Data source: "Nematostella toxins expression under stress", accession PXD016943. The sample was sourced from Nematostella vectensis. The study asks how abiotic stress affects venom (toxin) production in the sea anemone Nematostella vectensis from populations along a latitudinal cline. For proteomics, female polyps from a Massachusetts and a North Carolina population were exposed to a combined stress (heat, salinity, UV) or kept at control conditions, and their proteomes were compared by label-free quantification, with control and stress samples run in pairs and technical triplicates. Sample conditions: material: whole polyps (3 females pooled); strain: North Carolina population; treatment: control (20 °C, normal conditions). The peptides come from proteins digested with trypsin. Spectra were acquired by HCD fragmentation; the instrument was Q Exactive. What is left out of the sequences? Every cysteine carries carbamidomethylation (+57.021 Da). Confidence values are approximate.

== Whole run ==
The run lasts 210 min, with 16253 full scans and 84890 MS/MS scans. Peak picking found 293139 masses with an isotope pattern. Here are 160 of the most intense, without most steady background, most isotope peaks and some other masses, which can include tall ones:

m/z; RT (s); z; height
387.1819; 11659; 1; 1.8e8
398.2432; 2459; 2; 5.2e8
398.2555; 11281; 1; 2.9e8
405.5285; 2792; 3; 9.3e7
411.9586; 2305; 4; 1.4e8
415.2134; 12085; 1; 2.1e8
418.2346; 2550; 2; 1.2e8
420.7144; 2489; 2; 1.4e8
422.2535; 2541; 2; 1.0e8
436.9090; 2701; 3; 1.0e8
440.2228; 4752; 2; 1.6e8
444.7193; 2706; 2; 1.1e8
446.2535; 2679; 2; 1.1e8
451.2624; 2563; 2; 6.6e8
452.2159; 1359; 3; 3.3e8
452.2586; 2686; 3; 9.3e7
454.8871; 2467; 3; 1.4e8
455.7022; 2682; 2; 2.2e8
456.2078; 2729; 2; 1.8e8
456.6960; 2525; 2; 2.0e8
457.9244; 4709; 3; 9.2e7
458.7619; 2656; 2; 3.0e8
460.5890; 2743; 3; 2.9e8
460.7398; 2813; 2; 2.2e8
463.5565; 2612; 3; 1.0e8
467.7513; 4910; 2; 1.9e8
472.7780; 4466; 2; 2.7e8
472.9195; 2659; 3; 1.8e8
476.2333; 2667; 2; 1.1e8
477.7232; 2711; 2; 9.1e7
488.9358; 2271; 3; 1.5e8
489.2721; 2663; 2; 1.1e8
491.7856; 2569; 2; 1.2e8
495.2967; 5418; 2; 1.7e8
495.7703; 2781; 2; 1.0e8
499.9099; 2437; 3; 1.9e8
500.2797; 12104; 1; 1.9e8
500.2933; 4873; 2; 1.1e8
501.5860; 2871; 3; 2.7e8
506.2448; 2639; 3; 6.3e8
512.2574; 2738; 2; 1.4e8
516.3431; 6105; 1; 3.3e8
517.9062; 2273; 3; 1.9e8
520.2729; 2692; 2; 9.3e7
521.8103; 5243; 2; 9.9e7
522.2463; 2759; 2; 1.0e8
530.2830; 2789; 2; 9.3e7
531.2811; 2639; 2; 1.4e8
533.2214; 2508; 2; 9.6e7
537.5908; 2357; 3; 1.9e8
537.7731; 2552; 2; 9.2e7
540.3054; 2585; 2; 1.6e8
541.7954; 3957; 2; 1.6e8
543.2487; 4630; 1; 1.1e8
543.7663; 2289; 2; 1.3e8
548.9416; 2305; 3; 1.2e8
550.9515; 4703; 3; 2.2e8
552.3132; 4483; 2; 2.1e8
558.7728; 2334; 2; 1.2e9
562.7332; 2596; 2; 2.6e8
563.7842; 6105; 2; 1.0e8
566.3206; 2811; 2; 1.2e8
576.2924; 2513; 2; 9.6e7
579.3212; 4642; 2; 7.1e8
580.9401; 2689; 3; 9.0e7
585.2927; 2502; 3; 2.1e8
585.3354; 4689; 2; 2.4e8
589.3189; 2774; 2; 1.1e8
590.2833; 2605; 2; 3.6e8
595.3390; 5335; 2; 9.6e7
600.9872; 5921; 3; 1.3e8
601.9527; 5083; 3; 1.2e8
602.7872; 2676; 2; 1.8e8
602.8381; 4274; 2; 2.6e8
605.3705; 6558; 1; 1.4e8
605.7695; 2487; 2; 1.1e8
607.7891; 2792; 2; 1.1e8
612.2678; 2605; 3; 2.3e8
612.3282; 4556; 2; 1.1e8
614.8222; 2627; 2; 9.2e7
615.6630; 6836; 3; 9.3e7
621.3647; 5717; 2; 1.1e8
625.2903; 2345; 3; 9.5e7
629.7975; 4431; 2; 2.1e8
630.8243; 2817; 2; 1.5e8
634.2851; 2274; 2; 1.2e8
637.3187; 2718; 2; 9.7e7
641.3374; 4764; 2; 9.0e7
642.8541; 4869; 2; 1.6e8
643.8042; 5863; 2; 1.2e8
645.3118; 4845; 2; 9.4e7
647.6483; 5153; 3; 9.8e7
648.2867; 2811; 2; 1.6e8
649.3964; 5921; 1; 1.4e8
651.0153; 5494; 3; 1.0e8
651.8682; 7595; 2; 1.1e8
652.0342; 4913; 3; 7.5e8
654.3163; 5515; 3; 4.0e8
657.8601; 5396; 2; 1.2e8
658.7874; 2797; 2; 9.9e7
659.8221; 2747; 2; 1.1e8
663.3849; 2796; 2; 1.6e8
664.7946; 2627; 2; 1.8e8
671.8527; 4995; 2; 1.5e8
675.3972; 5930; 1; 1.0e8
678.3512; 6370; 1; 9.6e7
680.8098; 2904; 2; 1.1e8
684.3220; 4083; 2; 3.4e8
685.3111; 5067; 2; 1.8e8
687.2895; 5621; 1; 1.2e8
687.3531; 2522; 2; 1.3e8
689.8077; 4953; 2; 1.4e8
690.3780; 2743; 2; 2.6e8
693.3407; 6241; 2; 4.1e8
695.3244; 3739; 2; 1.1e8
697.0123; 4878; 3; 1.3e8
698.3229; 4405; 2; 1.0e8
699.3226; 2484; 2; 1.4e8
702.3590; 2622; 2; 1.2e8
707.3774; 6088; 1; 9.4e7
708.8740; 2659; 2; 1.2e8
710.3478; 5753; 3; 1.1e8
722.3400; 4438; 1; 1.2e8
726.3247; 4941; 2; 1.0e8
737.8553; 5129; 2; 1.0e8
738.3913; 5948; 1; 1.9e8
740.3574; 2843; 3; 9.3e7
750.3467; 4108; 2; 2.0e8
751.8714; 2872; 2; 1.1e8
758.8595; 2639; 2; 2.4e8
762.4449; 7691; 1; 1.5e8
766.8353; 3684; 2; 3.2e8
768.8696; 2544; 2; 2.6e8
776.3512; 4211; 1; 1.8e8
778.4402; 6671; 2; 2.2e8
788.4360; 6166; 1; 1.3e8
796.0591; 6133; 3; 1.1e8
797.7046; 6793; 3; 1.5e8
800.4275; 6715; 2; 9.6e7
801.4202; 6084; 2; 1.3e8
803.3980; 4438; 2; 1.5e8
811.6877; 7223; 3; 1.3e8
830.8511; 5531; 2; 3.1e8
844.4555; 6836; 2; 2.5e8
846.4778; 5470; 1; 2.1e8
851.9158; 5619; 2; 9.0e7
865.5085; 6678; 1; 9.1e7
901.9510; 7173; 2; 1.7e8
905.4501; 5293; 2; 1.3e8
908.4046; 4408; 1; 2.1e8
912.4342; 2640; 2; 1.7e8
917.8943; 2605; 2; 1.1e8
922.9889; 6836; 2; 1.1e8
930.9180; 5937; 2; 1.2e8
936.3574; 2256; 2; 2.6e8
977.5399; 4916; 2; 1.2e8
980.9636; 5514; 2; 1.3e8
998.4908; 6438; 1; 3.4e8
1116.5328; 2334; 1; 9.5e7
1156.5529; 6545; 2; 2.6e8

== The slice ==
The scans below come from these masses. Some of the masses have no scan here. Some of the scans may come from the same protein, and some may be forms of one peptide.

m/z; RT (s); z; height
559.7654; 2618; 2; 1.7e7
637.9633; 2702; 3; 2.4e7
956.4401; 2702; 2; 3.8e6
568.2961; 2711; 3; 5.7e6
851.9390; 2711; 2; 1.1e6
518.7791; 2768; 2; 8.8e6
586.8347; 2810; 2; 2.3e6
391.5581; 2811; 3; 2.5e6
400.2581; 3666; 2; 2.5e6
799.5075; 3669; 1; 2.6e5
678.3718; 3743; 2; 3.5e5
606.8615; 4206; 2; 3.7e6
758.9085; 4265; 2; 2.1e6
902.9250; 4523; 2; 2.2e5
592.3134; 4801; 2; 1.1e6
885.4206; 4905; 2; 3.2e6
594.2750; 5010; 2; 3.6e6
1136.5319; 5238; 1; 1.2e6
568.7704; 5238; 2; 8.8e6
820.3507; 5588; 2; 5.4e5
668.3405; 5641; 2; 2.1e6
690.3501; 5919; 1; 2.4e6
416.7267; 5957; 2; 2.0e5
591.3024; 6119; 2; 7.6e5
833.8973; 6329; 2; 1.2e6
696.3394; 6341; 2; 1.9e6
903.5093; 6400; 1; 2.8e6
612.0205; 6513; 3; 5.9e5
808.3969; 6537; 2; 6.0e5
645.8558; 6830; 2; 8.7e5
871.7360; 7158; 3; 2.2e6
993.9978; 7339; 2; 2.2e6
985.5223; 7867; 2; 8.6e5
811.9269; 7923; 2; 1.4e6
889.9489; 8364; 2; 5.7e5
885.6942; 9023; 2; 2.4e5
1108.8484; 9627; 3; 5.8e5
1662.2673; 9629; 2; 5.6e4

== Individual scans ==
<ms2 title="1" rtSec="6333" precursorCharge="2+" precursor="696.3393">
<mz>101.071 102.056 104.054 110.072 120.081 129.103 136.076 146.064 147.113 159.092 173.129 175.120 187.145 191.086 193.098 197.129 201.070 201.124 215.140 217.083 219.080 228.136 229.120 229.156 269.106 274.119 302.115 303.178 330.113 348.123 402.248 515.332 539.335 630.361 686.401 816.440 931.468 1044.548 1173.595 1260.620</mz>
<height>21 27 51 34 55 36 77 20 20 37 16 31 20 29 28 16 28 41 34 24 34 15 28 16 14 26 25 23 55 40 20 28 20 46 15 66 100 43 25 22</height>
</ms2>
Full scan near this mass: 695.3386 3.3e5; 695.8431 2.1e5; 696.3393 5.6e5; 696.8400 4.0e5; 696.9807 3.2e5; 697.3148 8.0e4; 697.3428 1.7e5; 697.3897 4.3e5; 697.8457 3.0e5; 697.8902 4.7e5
Peak identities: 175.12 (y1), 303.18 (y2), 402.25 (y3), 515.33 (y4), 630.36 (y5), 816.44 (y6), 931.47 (y7), 1044.55 (y8), 1173.60 (y9), 1260.62 (y10), 219.08 (b2), 348.12 (b3), 201.07 (b2-H2O), 330.11 (b3-H2O), 191.09 (a2), 201.12 (int(LD-CO)), 217.08 (int(SE)), 228.14 (int(VQ)), 229.12 (int(LD)), 274.12 (int(DW-CO)), 302.12 (int(DW)), 101.07 (imm. Q), 102.06 (imm. E), 104.05 (imm. M), 159.09 (imm. W)
Best hit: MSELDWDLVQR, probability 0.99

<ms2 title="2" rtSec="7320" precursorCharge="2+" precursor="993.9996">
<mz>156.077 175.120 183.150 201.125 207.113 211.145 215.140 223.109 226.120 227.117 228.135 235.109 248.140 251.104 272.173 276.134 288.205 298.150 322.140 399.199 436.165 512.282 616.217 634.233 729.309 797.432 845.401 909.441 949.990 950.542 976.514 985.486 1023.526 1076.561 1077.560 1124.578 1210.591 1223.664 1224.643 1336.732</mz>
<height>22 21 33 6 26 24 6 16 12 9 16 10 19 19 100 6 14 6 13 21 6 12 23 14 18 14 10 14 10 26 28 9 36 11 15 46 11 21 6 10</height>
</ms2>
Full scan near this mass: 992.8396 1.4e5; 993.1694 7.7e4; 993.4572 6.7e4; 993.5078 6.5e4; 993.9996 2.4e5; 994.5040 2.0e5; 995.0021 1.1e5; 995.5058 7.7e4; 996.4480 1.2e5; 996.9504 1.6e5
Peak identities: 156.08 (y1), 227.12 (y2), 298.15 (y3), 399.20 (y4), 512.28 (y5), 797.43 (y7), 1023.53 (y9), 1124.58 (y10), 1336.73 (y12), 276.13 (b2), 436.17 (b3), 634.23 (b6-NH3), 845.40 (b8-H2O), 248.14 (a2), 985.49 (parent-NH3^2+)
Best hit: QFCGGTLVTPEWVITAAH, probability 0.99

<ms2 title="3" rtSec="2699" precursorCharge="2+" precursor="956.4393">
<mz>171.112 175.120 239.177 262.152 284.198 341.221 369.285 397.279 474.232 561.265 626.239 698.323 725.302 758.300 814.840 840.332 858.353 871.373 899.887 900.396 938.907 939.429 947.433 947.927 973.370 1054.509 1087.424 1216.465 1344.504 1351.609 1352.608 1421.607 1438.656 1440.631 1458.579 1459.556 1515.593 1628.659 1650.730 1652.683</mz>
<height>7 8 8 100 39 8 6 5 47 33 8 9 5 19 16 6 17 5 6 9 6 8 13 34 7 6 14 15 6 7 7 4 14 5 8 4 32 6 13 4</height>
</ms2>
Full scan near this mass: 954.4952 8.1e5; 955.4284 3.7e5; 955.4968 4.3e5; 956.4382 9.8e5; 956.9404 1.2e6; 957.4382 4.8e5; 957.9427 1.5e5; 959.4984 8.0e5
Peak identities: 175.12 (y1), 262.15 (y2), 474.23 (y4), 561.27 (y5), 698.32 (y6), 858.35 (y7), 973.37 (y8), 1087.42 (y9), 1216.47 (y10), 1344.50 (y11), 1458.58 (y12), 1515.59 (y13), 758.30 (y13^2+), 1628.66 (y14), 814.84 (y14^2+), 871.37 (y15^2+), 899.89 (y16^2+), 171.11 (b2), 284.20 (b3), 397.28 (b4), 1054.51 (b10), 1351.61 (b12), 1438.66 (b13), 1650.73 (b15), 840.33 (y7-H2O), 1421.61 (b13-NH3), 369.29 (a4), 947.43 (parent-H2O^2+), 947.93 (parent-NH3^2+), 341.22 (int(GIIG)), 1352.61 (b12 iso1)
Best hit: IGIIGNQENDCHSPDSR, probability 0.75

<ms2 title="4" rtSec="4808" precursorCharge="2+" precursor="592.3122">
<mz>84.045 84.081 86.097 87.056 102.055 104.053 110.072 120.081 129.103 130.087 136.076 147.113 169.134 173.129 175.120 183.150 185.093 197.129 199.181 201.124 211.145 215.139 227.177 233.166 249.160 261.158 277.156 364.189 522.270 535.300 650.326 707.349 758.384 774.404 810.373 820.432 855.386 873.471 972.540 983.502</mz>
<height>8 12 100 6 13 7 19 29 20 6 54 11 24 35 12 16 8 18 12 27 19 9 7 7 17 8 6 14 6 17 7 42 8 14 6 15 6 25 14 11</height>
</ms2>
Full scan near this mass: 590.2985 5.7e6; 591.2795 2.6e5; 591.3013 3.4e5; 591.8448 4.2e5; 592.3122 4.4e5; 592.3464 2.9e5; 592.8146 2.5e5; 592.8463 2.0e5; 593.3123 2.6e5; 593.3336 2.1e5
Peak identities: 147.11 (y1), 261.16 (y3), 522.27 (y6), 650.33 (y8), 707.35 (y9), 820.43 (y10), 983.50 (y11), 201.12 (b2), 364.19 (b3), 129.10 (y1-H2O), 130.09 (y1-NH3), 758.38 (b9-H2O), 173.13 (a2), 249.16 (int(IY-CO)), 277.16 (int(IY)), 84.08 (imm. K-NH3), 86.10 (imm. L/I), 120.08 (imm. F), 136.08 (imm. Y)
Best hit: SIYLGGAGGFGGK, probability 0.99

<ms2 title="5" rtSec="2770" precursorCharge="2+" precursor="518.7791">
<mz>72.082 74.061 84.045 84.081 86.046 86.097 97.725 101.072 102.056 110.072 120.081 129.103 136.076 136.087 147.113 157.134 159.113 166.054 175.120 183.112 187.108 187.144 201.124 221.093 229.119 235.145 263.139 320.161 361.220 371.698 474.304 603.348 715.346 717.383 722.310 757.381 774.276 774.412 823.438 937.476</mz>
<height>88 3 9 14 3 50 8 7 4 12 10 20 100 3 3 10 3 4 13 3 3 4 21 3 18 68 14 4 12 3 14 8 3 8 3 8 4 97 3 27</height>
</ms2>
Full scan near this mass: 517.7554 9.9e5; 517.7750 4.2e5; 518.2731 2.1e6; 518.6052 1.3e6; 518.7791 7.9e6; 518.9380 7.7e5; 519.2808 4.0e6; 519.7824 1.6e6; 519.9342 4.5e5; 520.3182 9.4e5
Peak identities: 175.12 (y1), 361.22 (y3), 474.30 (y4), 603.35 (y5), 774.41 (y7), 937.48 (y8), 263.14 (b2), 320.16 (b3), 757.38 (y7-NH3), 235.15 (a2), 159.11 (int(SV-CO)), 183.11 (int(LS-H2O)), 187.11 (int(SV)), 201.12 (int(LS)), 221.09 (int(YG)), 72.08 (imm. V), 84.05 (imm. E-H2O), 86.10 (imm. L/I), 102.06 (imm. E), 136.08 (imm. Y)
Best hit: VYGNELSVR, probability 0.99

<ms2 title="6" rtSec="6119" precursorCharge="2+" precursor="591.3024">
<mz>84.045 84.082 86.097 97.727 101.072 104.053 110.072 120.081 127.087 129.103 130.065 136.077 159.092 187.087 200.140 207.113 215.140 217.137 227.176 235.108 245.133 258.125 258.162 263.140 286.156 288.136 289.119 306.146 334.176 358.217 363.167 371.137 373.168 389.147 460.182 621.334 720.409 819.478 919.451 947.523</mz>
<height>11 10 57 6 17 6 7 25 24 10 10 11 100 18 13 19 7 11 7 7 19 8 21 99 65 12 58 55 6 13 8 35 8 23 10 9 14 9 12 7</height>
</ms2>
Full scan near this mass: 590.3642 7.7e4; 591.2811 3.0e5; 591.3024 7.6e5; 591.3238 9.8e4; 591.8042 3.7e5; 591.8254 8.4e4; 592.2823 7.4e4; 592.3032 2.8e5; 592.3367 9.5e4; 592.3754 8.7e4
Peak identities: 263.14 (y2), 334.18 (y3), 373.17 (b3), 919.45 (b8), 363.17 (int(NFT)), 84.05 (imm. E-H2O), 84.08 (imm. K-NH3), 86.10 (imm. L/I), 120.08 (imm. F)
Best hit: KEDLNFTAPF, probability 0.30

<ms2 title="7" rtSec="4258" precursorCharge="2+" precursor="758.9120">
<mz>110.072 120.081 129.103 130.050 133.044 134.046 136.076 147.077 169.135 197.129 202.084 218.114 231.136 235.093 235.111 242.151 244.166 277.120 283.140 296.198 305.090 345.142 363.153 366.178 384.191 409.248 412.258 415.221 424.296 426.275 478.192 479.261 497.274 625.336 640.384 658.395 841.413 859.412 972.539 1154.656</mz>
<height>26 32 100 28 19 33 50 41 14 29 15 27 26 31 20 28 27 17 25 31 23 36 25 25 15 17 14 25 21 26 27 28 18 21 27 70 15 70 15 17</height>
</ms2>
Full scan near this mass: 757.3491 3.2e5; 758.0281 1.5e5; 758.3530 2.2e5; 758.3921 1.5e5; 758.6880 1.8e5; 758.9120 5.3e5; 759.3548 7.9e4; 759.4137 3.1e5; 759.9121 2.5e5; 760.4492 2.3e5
Peak identities: 134.05 (y1), 235.09 (y2), 363.15 (y3), 859.41 (y8), 235.11 (b2), 658.40 (b6), 1154.66 (b11), 345.14 (y3-H2O), 841.41 (y8-H2O), 640.38 (b6-H2O), 283.14 (int(PGQ)), 296.20 (int(PVV)), 384.19 (int(PGQT)), 412.26 (int(SKPV)), 424.30 (int(KPVV)), 497.27 (int(PGQTI)), 625.34 (int(PGQTIQ)), 120.08 (imm. F)
Best hit: FSKPVVPGQTIQTD, probability 0.80

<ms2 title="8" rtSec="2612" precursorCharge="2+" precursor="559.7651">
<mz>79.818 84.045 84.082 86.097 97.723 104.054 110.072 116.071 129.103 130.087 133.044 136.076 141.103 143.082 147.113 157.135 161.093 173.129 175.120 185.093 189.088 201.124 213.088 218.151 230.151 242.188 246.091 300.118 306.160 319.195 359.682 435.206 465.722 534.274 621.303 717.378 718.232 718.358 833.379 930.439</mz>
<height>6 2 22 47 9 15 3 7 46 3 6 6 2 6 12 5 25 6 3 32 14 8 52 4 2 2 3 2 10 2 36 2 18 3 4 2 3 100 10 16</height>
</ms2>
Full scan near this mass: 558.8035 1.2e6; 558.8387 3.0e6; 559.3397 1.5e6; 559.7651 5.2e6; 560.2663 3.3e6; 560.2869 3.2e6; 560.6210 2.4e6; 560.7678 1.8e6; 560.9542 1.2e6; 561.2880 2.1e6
Peak identities: 175.12 (y1), 306.16 (y2), 435.21 (y3), 534.27 (y4), 621.30 (y5), 718.36 (y6), 359.68 (y6^2+), 833.38 (y7), 930.44 (y8), 465.72 (y8^2+), 189.09 (b2), 161.09 (a2), 185.09 (int(SP)), 213.09 (int(PD)), 300.12 (int(SPD)), 84.05 (imm. E-H2O), 104.05 (imm. M)
Best hit: TSPDPSVEMR, probability 0.99

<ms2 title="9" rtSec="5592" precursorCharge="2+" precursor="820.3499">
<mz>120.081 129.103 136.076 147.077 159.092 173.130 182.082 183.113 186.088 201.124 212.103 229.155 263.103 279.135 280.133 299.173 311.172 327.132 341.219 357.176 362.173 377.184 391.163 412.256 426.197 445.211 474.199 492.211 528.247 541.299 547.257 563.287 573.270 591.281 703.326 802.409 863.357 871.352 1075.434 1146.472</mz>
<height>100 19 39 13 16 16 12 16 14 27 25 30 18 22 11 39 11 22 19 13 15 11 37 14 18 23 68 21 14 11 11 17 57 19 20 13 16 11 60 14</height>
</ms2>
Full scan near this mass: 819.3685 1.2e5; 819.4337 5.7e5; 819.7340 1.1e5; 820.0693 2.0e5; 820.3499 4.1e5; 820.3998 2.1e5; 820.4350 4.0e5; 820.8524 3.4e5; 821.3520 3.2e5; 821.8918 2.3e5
Peak identities: 703.33 (y5), 863.36 (y6), 1075.43 (y8), 1146.47 (y9), 547.26 (b6-H2O), 357.18 (int(STAP)), 362.17 (int(PYT)), 120.08 (imm. F), 136.08 (imm. Y), 159.09 (imm. W)
Best hit: TGFSTAPDCPYTHW, probability 0.80

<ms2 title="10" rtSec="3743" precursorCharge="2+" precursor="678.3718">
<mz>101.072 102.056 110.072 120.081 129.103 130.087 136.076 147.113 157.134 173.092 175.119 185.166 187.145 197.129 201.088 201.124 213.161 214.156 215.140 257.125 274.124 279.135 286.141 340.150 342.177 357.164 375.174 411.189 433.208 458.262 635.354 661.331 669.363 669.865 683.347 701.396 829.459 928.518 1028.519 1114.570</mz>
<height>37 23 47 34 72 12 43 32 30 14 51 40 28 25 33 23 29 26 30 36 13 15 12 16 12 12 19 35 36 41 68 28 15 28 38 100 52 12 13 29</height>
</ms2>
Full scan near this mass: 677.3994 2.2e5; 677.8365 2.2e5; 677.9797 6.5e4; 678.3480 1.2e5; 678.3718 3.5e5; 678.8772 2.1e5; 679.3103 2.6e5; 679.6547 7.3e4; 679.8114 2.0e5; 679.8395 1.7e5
Peak identities: 175.12 (y1), 701.40 (y7), 829.46 (y8), 928.52 (y9), 1114.57 (y11), 340.15 (b3-NH3), 411.19 (b4-NH3), 101.07 (a1), 214.16 (a2), 669.36 (parent-H2O^2+), 669.87 (parent-NH3^2+), 286.14 (int(DAV))
Best hit: QLDAVQPGTASLR, probability 0.90

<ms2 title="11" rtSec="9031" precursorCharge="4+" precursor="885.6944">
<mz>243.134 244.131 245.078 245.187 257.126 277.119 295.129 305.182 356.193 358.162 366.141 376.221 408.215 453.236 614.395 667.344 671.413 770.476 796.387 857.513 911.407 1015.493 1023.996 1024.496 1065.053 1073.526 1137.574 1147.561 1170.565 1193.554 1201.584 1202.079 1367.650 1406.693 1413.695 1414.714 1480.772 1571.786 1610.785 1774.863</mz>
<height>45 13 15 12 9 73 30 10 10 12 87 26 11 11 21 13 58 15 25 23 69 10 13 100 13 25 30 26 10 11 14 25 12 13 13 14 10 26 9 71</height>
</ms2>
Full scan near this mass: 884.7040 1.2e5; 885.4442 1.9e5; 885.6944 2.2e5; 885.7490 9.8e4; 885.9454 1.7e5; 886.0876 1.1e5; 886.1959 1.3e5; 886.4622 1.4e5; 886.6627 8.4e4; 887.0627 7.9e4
Peak identities: 305.18 (y3), 376.22 (y4), 667.34 (y6), 796.39 (y7), 911.41 (y8), 1024.50 (y9), 1137.57 (y10), 245.08 (b2), 358.16 (b3), 1024.00 (b17^2+), 1073.53 (b18^2+), 1201.58 (b20^2+), 244.13 (y5-NH3^2+), 356.19 (int(VQQ)), 1202.08 (b20^2+ iso1)
Best hit: EDIFKENLDELDNSREVVQQLIDEYQAASK selected as M+1, probability 0.90

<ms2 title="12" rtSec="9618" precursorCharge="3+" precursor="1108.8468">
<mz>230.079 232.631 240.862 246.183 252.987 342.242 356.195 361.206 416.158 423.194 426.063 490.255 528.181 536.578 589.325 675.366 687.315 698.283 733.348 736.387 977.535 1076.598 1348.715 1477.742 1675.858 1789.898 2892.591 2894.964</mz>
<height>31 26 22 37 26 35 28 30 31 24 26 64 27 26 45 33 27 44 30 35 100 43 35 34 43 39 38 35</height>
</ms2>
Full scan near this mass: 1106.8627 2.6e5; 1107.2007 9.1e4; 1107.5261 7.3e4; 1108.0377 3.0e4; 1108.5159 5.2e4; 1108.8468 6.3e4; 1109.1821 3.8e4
Peak identities: 246.18 (y2), 361.21 (y3), 490.26 (y4), 589.33 (y5), 736.39 (y6), 977.54 (y8), 1076.60 (y9), 1348.72 (y12), 1477.74 (y13), 1675.86 (y15), 1789.90 (y16), 230.08 (b2), 416.16 (b3), 528.18 (b4-NH3), 698.28 (b6-NH3)
Best hit: DNWEGITDWTDAENPTEASNVLQFVEDVK selected as M+2, probability 0.75; else DNWEGITDWTDAEN[Deamidated]PTEASNVLQFVEDVK selected as M+1, probability 0.10

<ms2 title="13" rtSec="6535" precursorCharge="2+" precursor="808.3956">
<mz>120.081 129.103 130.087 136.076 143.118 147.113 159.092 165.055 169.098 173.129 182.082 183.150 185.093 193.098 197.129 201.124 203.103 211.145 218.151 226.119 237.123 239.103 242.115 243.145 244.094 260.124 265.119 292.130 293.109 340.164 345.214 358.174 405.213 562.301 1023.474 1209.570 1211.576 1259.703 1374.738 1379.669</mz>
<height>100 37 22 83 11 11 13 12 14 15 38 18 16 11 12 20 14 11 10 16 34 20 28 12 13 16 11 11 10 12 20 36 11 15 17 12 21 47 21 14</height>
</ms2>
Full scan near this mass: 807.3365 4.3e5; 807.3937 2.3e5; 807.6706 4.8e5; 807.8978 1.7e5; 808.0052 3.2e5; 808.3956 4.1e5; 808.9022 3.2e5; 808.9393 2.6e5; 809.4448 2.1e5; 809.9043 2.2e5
Peak identities: 237.12 (y2), 405.21 (y4), 201.12 (b2), 1211.58 (b11), 1379.67 (b13), 173.13 (a2), 562.30 (int(PLHVD)), 120.08 (imm. F), 136.08 (imm. Y)
Best hit: LSGDYNPLHVDPAFA, probability 0.30

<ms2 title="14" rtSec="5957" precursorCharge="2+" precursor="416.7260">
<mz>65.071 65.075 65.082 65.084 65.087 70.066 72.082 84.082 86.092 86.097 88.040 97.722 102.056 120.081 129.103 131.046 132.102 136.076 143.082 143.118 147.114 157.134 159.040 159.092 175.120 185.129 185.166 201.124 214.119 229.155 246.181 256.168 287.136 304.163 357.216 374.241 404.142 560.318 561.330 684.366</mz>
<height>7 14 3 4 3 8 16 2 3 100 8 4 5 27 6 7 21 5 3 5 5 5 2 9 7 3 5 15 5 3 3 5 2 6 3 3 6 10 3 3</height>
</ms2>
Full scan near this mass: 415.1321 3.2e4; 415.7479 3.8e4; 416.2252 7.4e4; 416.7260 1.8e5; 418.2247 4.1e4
Peak identities: 132.10 (y1), 404.14 (b4), 86.10 (imm. L/I), 88.04 (imm. D)
Best hit: SSNDIALL, probability 0.30

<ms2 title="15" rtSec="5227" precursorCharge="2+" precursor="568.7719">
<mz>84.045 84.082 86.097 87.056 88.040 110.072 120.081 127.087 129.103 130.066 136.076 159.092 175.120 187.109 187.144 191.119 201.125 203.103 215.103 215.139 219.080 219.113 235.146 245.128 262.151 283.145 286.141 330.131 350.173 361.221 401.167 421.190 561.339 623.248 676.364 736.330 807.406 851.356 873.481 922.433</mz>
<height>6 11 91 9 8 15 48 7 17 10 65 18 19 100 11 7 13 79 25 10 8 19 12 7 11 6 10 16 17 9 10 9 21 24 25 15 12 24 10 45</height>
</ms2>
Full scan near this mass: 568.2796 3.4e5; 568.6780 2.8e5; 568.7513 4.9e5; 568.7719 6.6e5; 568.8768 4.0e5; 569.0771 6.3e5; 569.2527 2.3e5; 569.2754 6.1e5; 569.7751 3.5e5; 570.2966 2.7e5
Peak identities: 175.12 (y1), 262.15 (y2), 361.22 (y3), 561.34 (y5), 676.36 (y6), 807.41 (y7), 922.43 (y8), 215.10 (b2), 330.13 (b3), 245.13 (y2-NH3), 88.04 (a1), 187.11 (a2), 201.13 (int(SL)), 86.10 (imm. L/I)
Best hit: DVDMDSLVSR, probability 0.99
Probably co-isolated: DGLDISDMDR, charge 2, m/z 568.75; its peaks: 286.14 (b3), 401.17 (b4), 421.19 (y3), 623.25 (y5), 736.33 (y6), 851.36 (y7)

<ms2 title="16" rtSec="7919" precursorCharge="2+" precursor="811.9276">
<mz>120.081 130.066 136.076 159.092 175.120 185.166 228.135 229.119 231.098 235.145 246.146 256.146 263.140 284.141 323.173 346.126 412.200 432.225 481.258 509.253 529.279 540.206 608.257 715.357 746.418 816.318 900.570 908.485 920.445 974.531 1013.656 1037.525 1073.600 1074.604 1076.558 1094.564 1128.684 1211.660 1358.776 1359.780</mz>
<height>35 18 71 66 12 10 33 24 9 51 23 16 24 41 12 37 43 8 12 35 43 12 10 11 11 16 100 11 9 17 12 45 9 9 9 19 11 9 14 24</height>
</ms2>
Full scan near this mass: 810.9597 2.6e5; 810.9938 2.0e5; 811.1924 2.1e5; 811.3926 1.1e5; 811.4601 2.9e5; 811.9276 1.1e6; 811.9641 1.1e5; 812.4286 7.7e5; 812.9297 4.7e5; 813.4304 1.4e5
Peak identities: 246.15 (y2), 432.23 (y3), 529.28 (y4), 715.36 (y5), 1037.53 (y9), 908.49 (b11), 1094.56 (b12), 228.14 (y2-H2O), 229.12 (y2-NH3), 1076.56 (b12-H2O), 185.17 (a2), 323.17 (int(APPG)), 412.20 (int(PWQ)), 509.25 (int(PPGAW)), 159.09 (imm. W)
Best hit: IVGGSTAPPGAWPWQV, probability 0.90

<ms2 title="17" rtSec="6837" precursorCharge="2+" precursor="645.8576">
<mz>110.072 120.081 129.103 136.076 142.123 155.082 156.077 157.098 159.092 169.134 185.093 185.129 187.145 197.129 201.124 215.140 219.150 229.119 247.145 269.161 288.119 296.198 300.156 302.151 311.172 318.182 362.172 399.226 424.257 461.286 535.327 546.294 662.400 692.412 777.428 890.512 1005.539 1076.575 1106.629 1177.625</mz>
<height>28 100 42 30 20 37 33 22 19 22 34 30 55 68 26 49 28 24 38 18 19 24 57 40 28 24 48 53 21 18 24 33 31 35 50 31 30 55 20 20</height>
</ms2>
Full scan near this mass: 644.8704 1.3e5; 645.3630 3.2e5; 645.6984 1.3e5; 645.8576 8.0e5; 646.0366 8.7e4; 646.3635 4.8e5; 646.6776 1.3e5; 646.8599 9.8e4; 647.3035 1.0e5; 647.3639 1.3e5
Peak identities: 535.33 (y4), 1106.63 (y9), 185.09 (b2), 129.10 (y1-H2O), 157.10 (a2), 120.08 (imm. F)
Best hit: PSIEDTLFQLK, probability 0.60

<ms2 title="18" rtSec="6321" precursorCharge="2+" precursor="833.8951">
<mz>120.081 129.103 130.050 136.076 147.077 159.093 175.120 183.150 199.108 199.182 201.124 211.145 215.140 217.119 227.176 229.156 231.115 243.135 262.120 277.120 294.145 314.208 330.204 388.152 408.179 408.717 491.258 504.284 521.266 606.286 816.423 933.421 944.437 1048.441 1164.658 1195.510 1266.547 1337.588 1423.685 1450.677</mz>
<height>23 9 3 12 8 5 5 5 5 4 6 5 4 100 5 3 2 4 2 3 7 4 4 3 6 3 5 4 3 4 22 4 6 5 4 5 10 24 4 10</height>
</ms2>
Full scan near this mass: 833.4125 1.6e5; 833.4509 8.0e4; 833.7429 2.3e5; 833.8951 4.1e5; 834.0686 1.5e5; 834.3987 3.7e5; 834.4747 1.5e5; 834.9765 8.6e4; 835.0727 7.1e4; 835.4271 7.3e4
Peak identities: 217.12 (y2), 330.20 (y3), 933.42 (b7), 1048.44 (b8), 1195.51 (b9), 1266.55 (b10), 1337.59 (b11), 1450.68 (b12), 199.11 (y2-H2O), 183.15 (int(LP-CO)), 211.15 (int(LP)), 120.08 (imm. F), 136.08 (imm. Y)
Best hit: FLYENHEDFAALPT, probability 0.90

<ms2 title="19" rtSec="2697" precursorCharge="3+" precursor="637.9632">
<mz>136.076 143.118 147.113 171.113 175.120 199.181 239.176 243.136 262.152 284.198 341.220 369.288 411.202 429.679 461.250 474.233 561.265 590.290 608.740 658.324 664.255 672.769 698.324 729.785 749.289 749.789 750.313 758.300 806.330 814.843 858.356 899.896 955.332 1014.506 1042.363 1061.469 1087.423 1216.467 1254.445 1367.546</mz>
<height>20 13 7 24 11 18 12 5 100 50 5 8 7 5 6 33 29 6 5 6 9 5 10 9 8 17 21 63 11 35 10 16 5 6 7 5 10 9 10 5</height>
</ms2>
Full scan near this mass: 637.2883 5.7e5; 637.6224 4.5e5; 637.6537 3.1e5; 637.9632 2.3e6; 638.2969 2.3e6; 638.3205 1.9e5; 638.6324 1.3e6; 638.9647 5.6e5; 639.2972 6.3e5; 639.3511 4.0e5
Peak identities: 175.12 (y1), 262.15 (y2), 474.23 (y4), 561.27 (y5), 698.32 (y6), 858.36 (y7), 429.68 (y7^2+), 1087.42 (y9), 1216.47 (y10), 608.74 (y10^2+), 672.77 (y11^2+), 729.79 (y12^2+), 758.30 (y13^2+), 814.84 (y14^2+), 899.90 (y16^2+), 171.11 (b2), 284.20 (b3), 664.26 (y11-NH3^2+), 749.29 (y13-H2O^2+), 749.79 (y13-NH3^2+), 806.33 (y14-NH3^2+), 143.12 (a2), 341.22 (int(GIIG))
Best hit: IGIIGNQENDCHSPDSR, probability 0.75

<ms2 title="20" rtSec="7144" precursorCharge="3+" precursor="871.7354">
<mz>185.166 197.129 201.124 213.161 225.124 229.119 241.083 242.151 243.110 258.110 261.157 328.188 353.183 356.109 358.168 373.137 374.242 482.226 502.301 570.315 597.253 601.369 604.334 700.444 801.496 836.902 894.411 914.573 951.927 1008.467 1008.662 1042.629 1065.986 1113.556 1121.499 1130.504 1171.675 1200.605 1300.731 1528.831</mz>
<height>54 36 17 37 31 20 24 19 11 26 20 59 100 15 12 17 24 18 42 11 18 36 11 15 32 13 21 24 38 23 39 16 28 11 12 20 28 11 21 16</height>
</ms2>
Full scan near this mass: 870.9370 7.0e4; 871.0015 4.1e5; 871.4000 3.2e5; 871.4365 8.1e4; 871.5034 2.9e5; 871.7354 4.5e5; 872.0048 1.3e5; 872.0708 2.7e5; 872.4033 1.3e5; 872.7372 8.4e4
Peak identities: nothing assigned
Best hit: no reliable match

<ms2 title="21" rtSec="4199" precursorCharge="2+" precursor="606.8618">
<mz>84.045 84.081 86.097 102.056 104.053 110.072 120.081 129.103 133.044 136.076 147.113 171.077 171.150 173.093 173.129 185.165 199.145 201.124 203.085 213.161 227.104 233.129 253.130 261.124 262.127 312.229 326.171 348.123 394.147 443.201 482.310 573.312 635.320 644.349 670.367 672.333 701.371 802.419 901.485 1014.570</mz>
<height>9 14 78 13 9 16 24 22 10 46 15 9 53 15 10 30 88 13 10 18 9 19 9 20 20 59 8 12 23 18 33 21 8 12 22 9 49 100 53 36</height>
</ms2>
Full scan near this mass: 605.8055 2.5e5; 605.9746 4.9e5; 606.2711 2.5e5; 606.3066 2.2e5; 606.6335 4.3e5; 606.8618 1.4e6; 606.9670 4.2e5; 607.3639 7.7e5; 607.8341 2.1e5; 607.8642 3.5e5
Peak identities: 573.31 (y6), 644.35 (y7), 701.37 (y8), 802.42 (y9), 901.49 (y10), 1014.57 (y11), 199.15 (b2), 312.23 (b3), 171.15 (a2), 173.13 (int(VT-CO)), 185.17 (int(VL-CO)), 201.12 (int(VT)), 213.16 (int(VL)), 86.10 (imm. L/I)
Best hit: VVLVTGAGNGLGR, probability 0.99

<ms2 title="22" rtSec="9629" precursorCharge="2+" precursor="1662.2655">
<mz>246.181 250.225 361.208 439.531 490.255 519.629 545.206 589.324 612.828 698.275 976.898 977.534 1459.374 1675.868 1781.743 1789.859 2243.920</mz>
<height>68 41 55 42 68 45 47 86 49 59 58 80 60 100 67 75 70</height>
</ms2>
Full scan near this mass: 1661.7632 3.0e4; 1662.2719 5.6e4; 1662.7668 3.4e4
Peak identities: 246.18 (y2), 361.21 (y3), 490.26 (y4), 589.32 (y5), 977.53 (y8), 1675.87 (y15), 545.21 (b4), 698.28 (b6-NH3)
Best hit: DNWEGITDWTDAENPTEASNVLQFVEDVK selected as M+1, probability 0.75; else DNWEGITDWTDAEN[Deamidated]PTEASNVLQFVEDVK, probability 0.15

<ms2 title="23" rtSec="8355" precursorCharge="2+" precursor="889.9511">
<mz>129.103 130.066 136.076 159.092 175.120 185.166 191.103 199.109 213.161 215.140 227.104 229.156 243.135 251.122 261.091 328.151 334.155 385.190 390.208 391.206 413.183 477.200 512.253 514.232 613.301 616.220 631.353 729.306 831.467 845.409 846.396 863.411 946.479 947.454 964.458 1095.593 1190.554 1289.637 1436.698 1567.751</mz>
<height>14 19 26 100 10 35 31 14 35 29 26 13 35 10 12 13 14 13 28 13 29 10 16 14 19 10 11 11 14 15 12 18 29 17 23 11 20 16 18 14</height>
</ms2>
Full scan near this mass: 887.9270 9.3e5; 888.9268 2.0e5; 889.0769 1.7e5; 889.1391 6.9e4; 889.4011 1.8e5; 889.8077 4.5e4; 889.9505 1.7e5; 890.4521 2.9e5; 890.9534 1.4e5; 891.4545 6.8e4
Peak identities: 191.10 (y2), 863.41 (b8), 964.46 (b9), 1190.55 (b11), 845.41 (b8-H2O), 846.40 (b8-NH3), 328.15 (int(TPE)), 413.18 (int(PEW)), 512.25 (int(PEWV)), 514.23 (int(TPEW)), 159.09 (imm. W)
Best hit: QFCGGTLVTPEWVITA, probability 0.65

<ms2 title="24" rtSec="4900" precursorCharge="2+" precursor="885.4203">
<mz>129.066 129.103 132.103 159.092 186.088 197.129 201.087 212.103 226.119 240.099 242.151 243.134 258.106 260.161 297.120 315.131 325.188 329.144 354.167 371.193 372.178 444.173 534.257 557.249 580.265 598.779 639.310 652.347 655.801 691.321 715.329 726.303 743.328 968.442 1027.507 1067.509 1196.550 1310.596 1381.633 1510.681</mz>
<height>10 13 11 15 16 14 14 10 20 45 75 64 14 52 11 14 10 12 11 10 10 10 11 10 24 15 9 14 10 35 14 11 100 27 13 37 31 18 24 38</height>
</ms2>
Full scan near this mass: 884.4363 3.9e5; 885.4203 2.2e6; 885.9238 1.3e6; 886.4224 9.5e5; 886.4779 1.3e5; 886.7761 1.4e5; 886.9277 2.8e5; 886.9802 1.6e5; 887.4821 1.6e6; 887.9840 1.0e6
Peak identities: 132.10 (y1), 260.16 (y2), 1027.51 (y9), 580.27 (b5), 743.33 (b6), 968.44 (b8), 1067.51 (b9), 534.26 (b9^2+), 1196.55 (b10), 598.78 (b10^2+), 1310.60 (b11), 655.80 (b11^2+), 1381.63 (b12), 691.32 (b12^2+), 1510.68 (b13), 242.15 (y2-H2O), 243.13 (y2-NH3), 371.19 (y3-H2O), 372.18 (y3-NH3), 726.30 (b6-NH3), 715.33 (a6), 129.07 (int(AG)), 186.09 (int(NA)), 201.09 (int(AE)), 226.12 (int(PQ)), 297.12 (int(ENA-H2O)), 315.13 (int(ENA)), 325.19 (int(PQV)), 329.14 (int(AEQ)), 444.17 (int(ENAE)), 639.31 (int(PQVENA)), 159.09 (imm. W)
Best hit: WAGHQYPQVENAEQL, probability 0.99

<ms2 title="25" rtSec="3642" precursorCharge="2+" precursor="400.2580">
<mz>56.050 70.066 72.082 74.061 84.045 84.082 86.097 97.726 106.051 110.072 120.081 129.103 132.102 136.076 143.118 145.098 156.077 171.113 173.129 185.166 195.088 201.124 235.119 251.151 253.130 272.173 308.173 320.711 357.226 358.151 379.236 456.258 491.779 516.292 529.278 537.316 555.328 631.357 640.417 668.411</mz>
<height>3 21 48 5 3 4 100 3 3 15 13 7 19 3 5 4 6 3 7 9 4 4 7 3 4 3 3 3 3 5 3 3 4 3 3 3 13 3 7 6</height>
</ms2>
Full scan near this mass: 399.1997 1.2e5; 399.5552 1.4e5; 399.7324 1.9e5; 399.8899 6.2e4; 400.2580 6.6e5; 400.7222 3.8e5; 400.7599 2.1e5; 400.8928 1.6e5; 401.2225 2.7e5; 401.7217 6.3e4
Peak identities: 132.10 (y1), 201.12 (b2), 357.23 (b3), 555.33 (b5), 668.41 (b6), 537.32 (b5-H2O), 173.13 (a2), 640.42 (a6), 70.07 (imm. P), 74.06 (imm. T), 86.10 (imm. L/I)
Best hit: LSRPTIL, probability 0.85

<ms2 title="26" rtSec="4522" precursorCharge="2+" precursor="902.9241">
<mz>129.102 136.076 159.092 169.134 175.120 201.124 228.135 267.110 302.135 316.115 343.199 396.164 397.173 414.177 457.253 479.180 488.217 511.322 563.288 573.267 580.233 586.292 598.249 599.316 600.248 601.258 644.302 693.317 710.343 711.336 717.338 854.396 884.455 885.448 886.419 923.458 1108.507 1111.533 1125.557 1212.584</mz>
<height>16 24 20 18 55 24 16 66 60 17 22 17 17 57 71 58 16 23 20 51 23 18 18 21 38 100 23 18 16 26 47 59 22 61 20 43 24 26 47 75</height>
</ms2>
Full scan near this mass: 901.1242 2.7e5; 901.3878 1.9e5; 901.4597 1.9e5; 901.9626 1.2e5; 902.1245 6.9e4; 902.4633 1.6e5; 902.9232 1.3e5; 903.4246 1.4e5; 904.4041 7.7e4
Peak identities: 175.12 (y1), 457.25 (y4), 586.29 (y5), 717.34 (y6), 854.40 (y7), 1111.53 (y10), 1212.58 (y11), 479.18 (b4), 693.32 (b6), 316.12 (int(GEE)), 136.08 (imm. Y)
Best hit: YGEEITGSIHMEPNAR selected as M+1, probability 0.99

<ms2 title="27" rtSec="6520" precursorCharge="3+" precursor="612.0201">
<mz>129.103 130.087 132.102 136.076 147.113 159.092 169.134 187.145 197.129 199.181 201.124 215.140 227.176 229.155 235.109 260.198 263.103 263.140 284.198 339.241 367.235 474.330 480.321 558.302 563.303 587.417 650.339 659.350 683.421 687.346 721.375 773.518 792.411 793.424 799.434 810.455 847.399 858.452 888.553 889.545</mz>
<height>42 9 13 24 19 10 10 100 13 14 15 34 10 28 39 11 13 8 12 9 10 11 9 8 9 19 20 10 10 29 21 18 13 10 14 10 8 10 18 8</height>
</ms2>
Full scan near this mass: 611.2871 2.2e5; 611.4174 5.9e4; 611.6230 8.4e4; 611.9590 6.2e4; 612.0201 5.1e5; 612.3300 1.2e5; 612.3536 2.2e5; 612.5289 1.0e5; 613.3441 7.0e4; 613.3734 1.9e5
Peak identities: 147.11 (y1), 260.20 (y2), 187.15 (y3^2+), 474.33 (y4), 587.42 (y5), 773.52 (y7), 888.55 (y8), 810.46 (y14^2+), 215.14 (b2), 799.43 (b7), 129.10 (y1-H2O), 130.09 (y1-NH3), 229.16 (y4-NH3^2+), 197.13 (b2-H2O), 199.18 (int(II-CO)), 227.18 (int(II)), 235.11 (int(FD-CO)), 263.10 (int(FD))
Best hit: TIIKDNNFDSVITLIK, probability 0.99

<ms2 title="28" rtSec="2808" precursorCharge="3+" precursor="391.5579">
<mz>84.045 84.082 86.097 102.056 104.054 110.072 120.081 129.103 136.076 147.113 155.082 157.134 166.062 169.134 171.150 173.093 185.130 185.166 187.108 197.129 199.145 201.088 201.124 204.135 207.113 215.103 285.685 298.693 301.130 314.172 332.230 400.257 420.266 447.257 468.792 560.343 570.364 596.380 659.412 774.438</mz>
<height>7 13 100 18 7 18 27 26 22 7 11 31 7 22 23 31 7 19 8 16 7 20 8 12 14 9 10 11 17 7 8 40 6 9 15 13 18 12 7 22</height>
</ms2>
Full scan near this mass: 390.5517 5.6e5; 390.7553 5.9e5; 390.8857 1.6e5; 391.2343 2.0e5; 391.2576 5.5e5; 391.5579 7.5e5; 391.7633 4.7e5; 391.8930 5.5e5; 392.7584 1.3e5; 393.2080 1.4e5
Peak identities: 147.11 (y1), 204.14 (y2), 332.23 (y3), 447.26 (y4), 560.34 (y5), 659.41 (y6), 774.44 (y7), 201.09 (b2), 129.10 (y1-H2O), 187.11 (y2-NH3), 173.09 (a2), 314.17 (int(VVD)), 84.05 (imm. E-H2O), 84.08 (imm. K-NH3), 86.10 (imm. L/I), 102.06 (imm. E)
Best hit: AEVVDVLDKGK, probability 0.99

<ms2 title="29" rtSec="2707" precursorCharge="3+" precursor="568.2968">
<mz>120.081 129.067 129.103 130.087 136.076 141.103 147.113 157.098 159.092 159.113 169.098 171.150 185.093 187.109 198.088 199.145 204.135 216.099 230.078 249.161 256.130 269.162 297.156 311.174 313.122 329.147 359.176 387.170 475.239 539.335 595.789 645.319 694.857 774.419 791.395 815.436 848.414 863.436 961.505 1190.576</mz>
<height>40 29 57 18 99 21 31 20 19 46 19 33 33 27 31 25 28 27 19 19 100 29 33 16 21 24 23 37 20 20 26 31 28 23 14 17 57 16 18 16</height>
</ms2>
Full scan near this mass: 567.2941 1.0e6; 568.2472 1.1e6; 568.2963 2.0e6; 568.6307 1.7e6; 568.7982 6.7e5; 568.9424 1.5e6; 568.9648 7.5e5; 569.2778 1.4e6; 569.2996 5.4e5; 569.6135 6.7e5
Peak identities: 147.11 (y1), 204.14 (y2), 791.40 (y8), 848.41 (y9), 961.51 (y10), 1190.58 (y12), 595.79 (y12^2+), 645.32 (y13^2+), 694.86 (y14^2+), 129.07 (b2), 216.10 (b3), 129.10 (y1-H2O), 130.09 (y1-NH3), 187.11 (y2-NH3), 359.18 (y7-NH3^2+), 198.09 (b3-H2O), 297.16 (b4-H2O), 230.08 (int(GGD)), 329.15 (int(VND))
Best hit: GASVVVNDLGGDTKGEGK, probability 0.99

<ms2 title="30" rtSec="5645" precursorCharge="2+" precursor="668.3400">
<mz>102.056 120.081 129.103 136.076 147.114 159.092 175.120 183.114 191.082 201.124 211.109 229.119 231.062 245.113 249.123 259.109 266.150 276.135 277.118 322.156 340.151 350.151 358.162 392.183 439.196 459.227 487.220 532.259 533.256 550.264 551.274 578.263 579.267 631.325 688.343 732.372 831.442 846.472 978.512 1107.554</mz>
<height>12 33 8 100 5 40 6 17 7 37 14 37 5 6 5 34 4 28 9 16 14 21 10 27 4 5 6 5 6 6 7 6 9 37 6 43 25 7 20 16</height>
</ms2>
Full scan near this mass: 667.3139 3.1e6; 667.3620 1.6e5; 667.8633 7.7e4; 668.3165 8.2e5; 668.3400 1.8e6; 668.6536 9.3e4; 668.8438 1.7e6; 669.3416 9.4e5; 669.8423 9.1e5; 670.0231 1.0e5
Peak identities: 175.12 (y1), 631.33 (y5), 732.37 (y6), 831.44 (y7), 978.51 (y8), 1107.55 (y9), 229.12 (b2), 358.16 (b3), 211.11 (b2-H2O), 340.15 (b3-H2O), 487.22 (b4-H2O), 102.06 (a1), 201.12 (a2), 249.12 (int(EF-CO)), 259.11 (int(EF-H2O)), 277.12 (int(EF)), 120.08 (imm. F)
Best hit: EVEFVTPEMVR, probability 0.99

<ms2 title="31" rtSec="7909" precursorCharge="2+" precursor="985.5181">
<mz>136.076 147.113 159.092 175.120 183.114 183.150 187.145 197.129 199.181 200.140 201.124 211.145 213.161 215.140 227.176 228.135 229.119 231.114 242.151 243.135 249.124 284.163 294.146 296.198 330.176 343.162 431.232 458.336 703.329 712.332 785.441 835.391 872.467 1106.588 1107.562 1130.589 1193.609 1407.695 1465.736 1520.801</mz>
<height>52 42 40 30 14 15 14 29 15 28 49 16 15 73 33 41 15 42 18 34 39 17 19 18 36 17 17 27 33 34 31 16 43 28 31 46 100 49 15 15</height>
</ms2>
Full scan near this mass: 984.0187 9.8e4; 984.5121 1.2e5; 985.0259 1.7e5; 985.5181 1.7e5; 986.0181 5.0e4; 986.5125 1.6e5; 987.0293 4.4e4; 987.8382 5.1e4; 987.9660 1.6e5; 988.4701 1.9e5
Peak identities: 147.11 (y1), 458.34 (y4), 785.44 (y7), 872.47 (y8), 1106.59 (y10), 1193.61 (y11), 1407.70 (y13), 1520.80 (y14), 249.12 (b2), 231.11 (b2-H2O), 330.18 (b3-H2O), 431.23 (b4-H2O)
Best hit: FTVTLDVSSFSPDDIVVK selected as M+1, probability 0.99

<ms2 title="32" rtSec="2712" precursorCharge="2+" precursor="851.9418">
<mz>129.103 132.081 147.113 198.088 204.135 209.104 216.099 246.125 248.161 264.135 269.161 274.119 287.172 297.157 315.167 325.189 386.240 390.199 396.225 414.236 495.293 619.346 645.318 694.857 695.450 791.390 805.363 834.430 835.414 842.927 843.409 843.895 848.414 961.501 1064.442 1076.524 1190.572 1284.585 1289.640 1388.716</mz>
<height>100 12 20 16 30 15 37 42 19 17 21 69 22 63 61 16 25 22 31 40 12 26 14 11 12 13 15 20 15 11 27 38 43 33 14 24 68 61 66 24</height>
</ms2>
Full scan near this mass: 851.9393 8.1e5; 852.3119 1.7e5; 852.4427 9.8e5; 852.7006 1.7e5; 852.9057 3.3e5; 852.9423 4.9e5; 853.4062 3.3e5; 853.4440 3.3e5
Same neutral mass as scan 29, in a different charge state and at about the same time. Recurring here: that scan's y1, y2, y8, y9, y10, y12, y13^2+ and y14^2+.
Peak identities: 147.11 (y1), 204.14 (y2), 390.20 (y4), 619.35 (y6), 791.39 (y8), 848.41 (y9), 961.50 (y10), 1076.52 (y11), 1190.57 (y12), 1289.64 (y13), 645.32 (y13^2+), 1388.72 (y14), 694.86 (y14^2+), 216.10 (b3), 315.17 (b4), 414.24 (b5), 129.10 (y1-H2O), 198.09 (b3-H2O), 297.16 (b4-H2O), 396.23 (b5-H2O), 495.29 (b6-H2O), 287.17 (a4), 386.24 (a5), 842.93 (parent-H2O^2+)
Best hit: GASVVVNDLGGDTKGEGK, probability 0.99

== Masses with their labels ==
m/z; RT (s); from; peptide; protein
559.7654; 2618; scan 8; TSPDPSVEMR; Peptidase S1 domain-containing protein (A7S8Y5)
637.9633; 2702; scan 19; IGIIGNQENDCHSPDSR (uncertain); -
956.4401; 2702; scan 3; IGIIGNQENDCHSPDSR (uncertain); -
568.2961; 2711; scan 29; GASVVVNDLGGDTKGEGK; Peroxisomal multifunctional enzyme type 2 (A7STV7)
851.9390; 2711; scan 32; GASVVVNDLGGDTKGEGK; Peroxisomal multifunctional enzyme type 2 (A7STV7)
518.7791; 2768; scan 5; VYGNELSVR; SHSP domain-containing protein (A7SRS2)
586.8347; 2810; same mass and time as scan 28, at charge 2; AEVVDVLDKGK; Peroxisomal multifunctional enzyme type 2 (A7STV7)
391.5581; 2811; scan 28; AEVVDVLDKGK; Peroxisomal multifunctional enzyme type 2 (A7STV7)
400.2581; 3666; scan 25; LSRPTIL; Peptidase S1 domain-containing protein (A7S8Y5)
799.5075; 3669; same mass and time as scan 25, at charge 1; LSRPTIL; Peptidase S1 domain-containing protein (A7S8Y5)
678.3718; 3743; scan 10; QLDAVQPGTASLR; Charged multivesicular body protein 1a (A7SQW1)
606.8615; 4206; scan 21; VVLVTGAGNGLGR; Peroxisomal multifunctional enzyme type 2 (A7STV7)
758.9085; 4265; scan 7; FSKPVVPGQTIQTD (uncertain); Peroxisomal multifunctional enzyme type 2 (A7STV7), if the peptide is right
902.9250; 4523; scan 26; YGEEITGSIHMEPNAR selected as M+1; type I protein arginine methyltransferase (A7RLI7)
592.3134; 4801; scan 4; SIYLGGAGGFGGK; Peroxisomal multifunctional enzyme type 2 (A7STV7)
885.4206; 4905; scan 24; WAGHQYPQVENAEQL; EF-hand domain-containing protein (A7SSK5)
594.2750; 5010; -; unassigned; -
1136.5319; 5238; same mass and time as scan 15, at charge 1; DVDMDSLVSR; SHSP domain-containing protein (A7SRS2)
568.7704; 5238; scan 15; DVDMDSLVSR; SHSP domain-containing protein (A7SRS2)
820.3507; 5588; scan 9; TGFSTAPDCPYTHW (uncertain); type I protein arginine methyltransferase (A7RLI7), if the peptide is right
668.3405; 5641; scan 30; EVEFVTPEMVR; Peroxisomal multifunctional enzyme type 2 (A7STV7)
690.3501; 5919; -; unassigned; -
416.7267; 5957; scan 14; SSNDIALL (only a guess); Peptidase S1 domain-containing protein (A7S8Y5), if the peptide is right
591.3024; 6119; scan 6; KEDLNFTAPF (only a guess); type I protein arginine methyltransferase (A7RLI7), if the peptide is right
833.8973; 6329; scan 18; FLYENHEDFAALPT; Peroxisomal multifunctional enzyme type 2 (A7STV7)
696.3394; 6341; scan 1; MSELDWDLVQR; Peroxisomal multifunctional enzyme type 2 (A7STV7)
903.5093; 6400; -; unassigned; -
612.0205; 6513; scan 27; TIIKDNNFDSVITLIK; type I protein arginine methyltransferase (A7RLI7)
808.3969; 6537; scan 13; LSGDYNPLHVDPAFA (only a guess); Peroxisomal multifunctional enzyme type 2 (A7STV7), if the peptide is right
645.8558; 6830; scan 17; PSIEDTLFQLK (uncertain); Charged multivesicular body protein 1a (A7SQW1), if the peptide is right
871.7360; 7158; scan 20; unassigned; -
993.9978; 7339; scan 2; QFCGGTLVTPEWVITAAH; Peptidase S1 domain-containing protein (A7S8Y5)
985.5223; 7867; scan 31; FTVTLDVSSFSPDDIVVK selected as M+1; SHSP domain-containing protein (A7SRS2)
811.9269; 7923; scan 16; IVGGSTAPPGAWPWQV; Peptidase S1 domain-containing protein (A7S8Y5)
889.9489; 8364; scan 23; QFCGGTLVTPEWVITA (uncertain); Peptidase S1 domain-containing protein (A7S8Y5), if the peptide is right
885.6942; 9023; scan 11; EDIFKENLDELDNSREVVQQLIDEYQAASK selected as M+1; Tubulin gamma chain (A7SSE3)
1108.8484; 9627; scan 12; DNWEGITDWTDAENPTEASNVLQFVEDVK selected as M+2 (uncertain); Peroxisomal multifunctional enzyme type 2 (A7STV7)
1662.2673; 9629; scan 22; DNWEGITDWTDAENPTEASNVLQFVEDVK selected as M+1 (uncertain); Peroxisomal multifunctional enzyme type 2 (A7STV7)

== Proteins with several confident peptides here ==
- Scans 1, 4, 12, 18, 21, 22, 28, 29, 30 and 32: 8 peptides of Peroxisomal multifunctional enzyme type 2 (NEMVEDRAFT_v1g217427, A7STV7). These scans cover residues 12-24, 34-51, 112-122, 261-300, 354-367, 418-428 and 452-464 of its 725 residues. Scans 7 and 13 may belong here too.
- Scans 2, 8, 16 and 25: 4 peptides of Peptidase S1 domain-containing protein (NEMVEDRAFT_v1g109239, A7S8Y5). These scans cover residues 4-19, 28-45, 65-74 and 101-107 of its 240 residues. Scans 14 and 23 may belong here too.
- Scans 5, 15 and 31: 3 peptides of SHSP domain-containing protein (NEMVEDRAFT_v1g129113, A7SRS2). These scans cover residues 12-38 and 63-72 of its 105 residues.
- Scans 26 and 27: 2 peptides of type I protein arginine methyltransferase (NEMVEDRAFT_v1g179399, A7RLI7). These scans cover residues 137-152 and 336-351 of its 380 residues. Scans 6 and 9 may belong here too.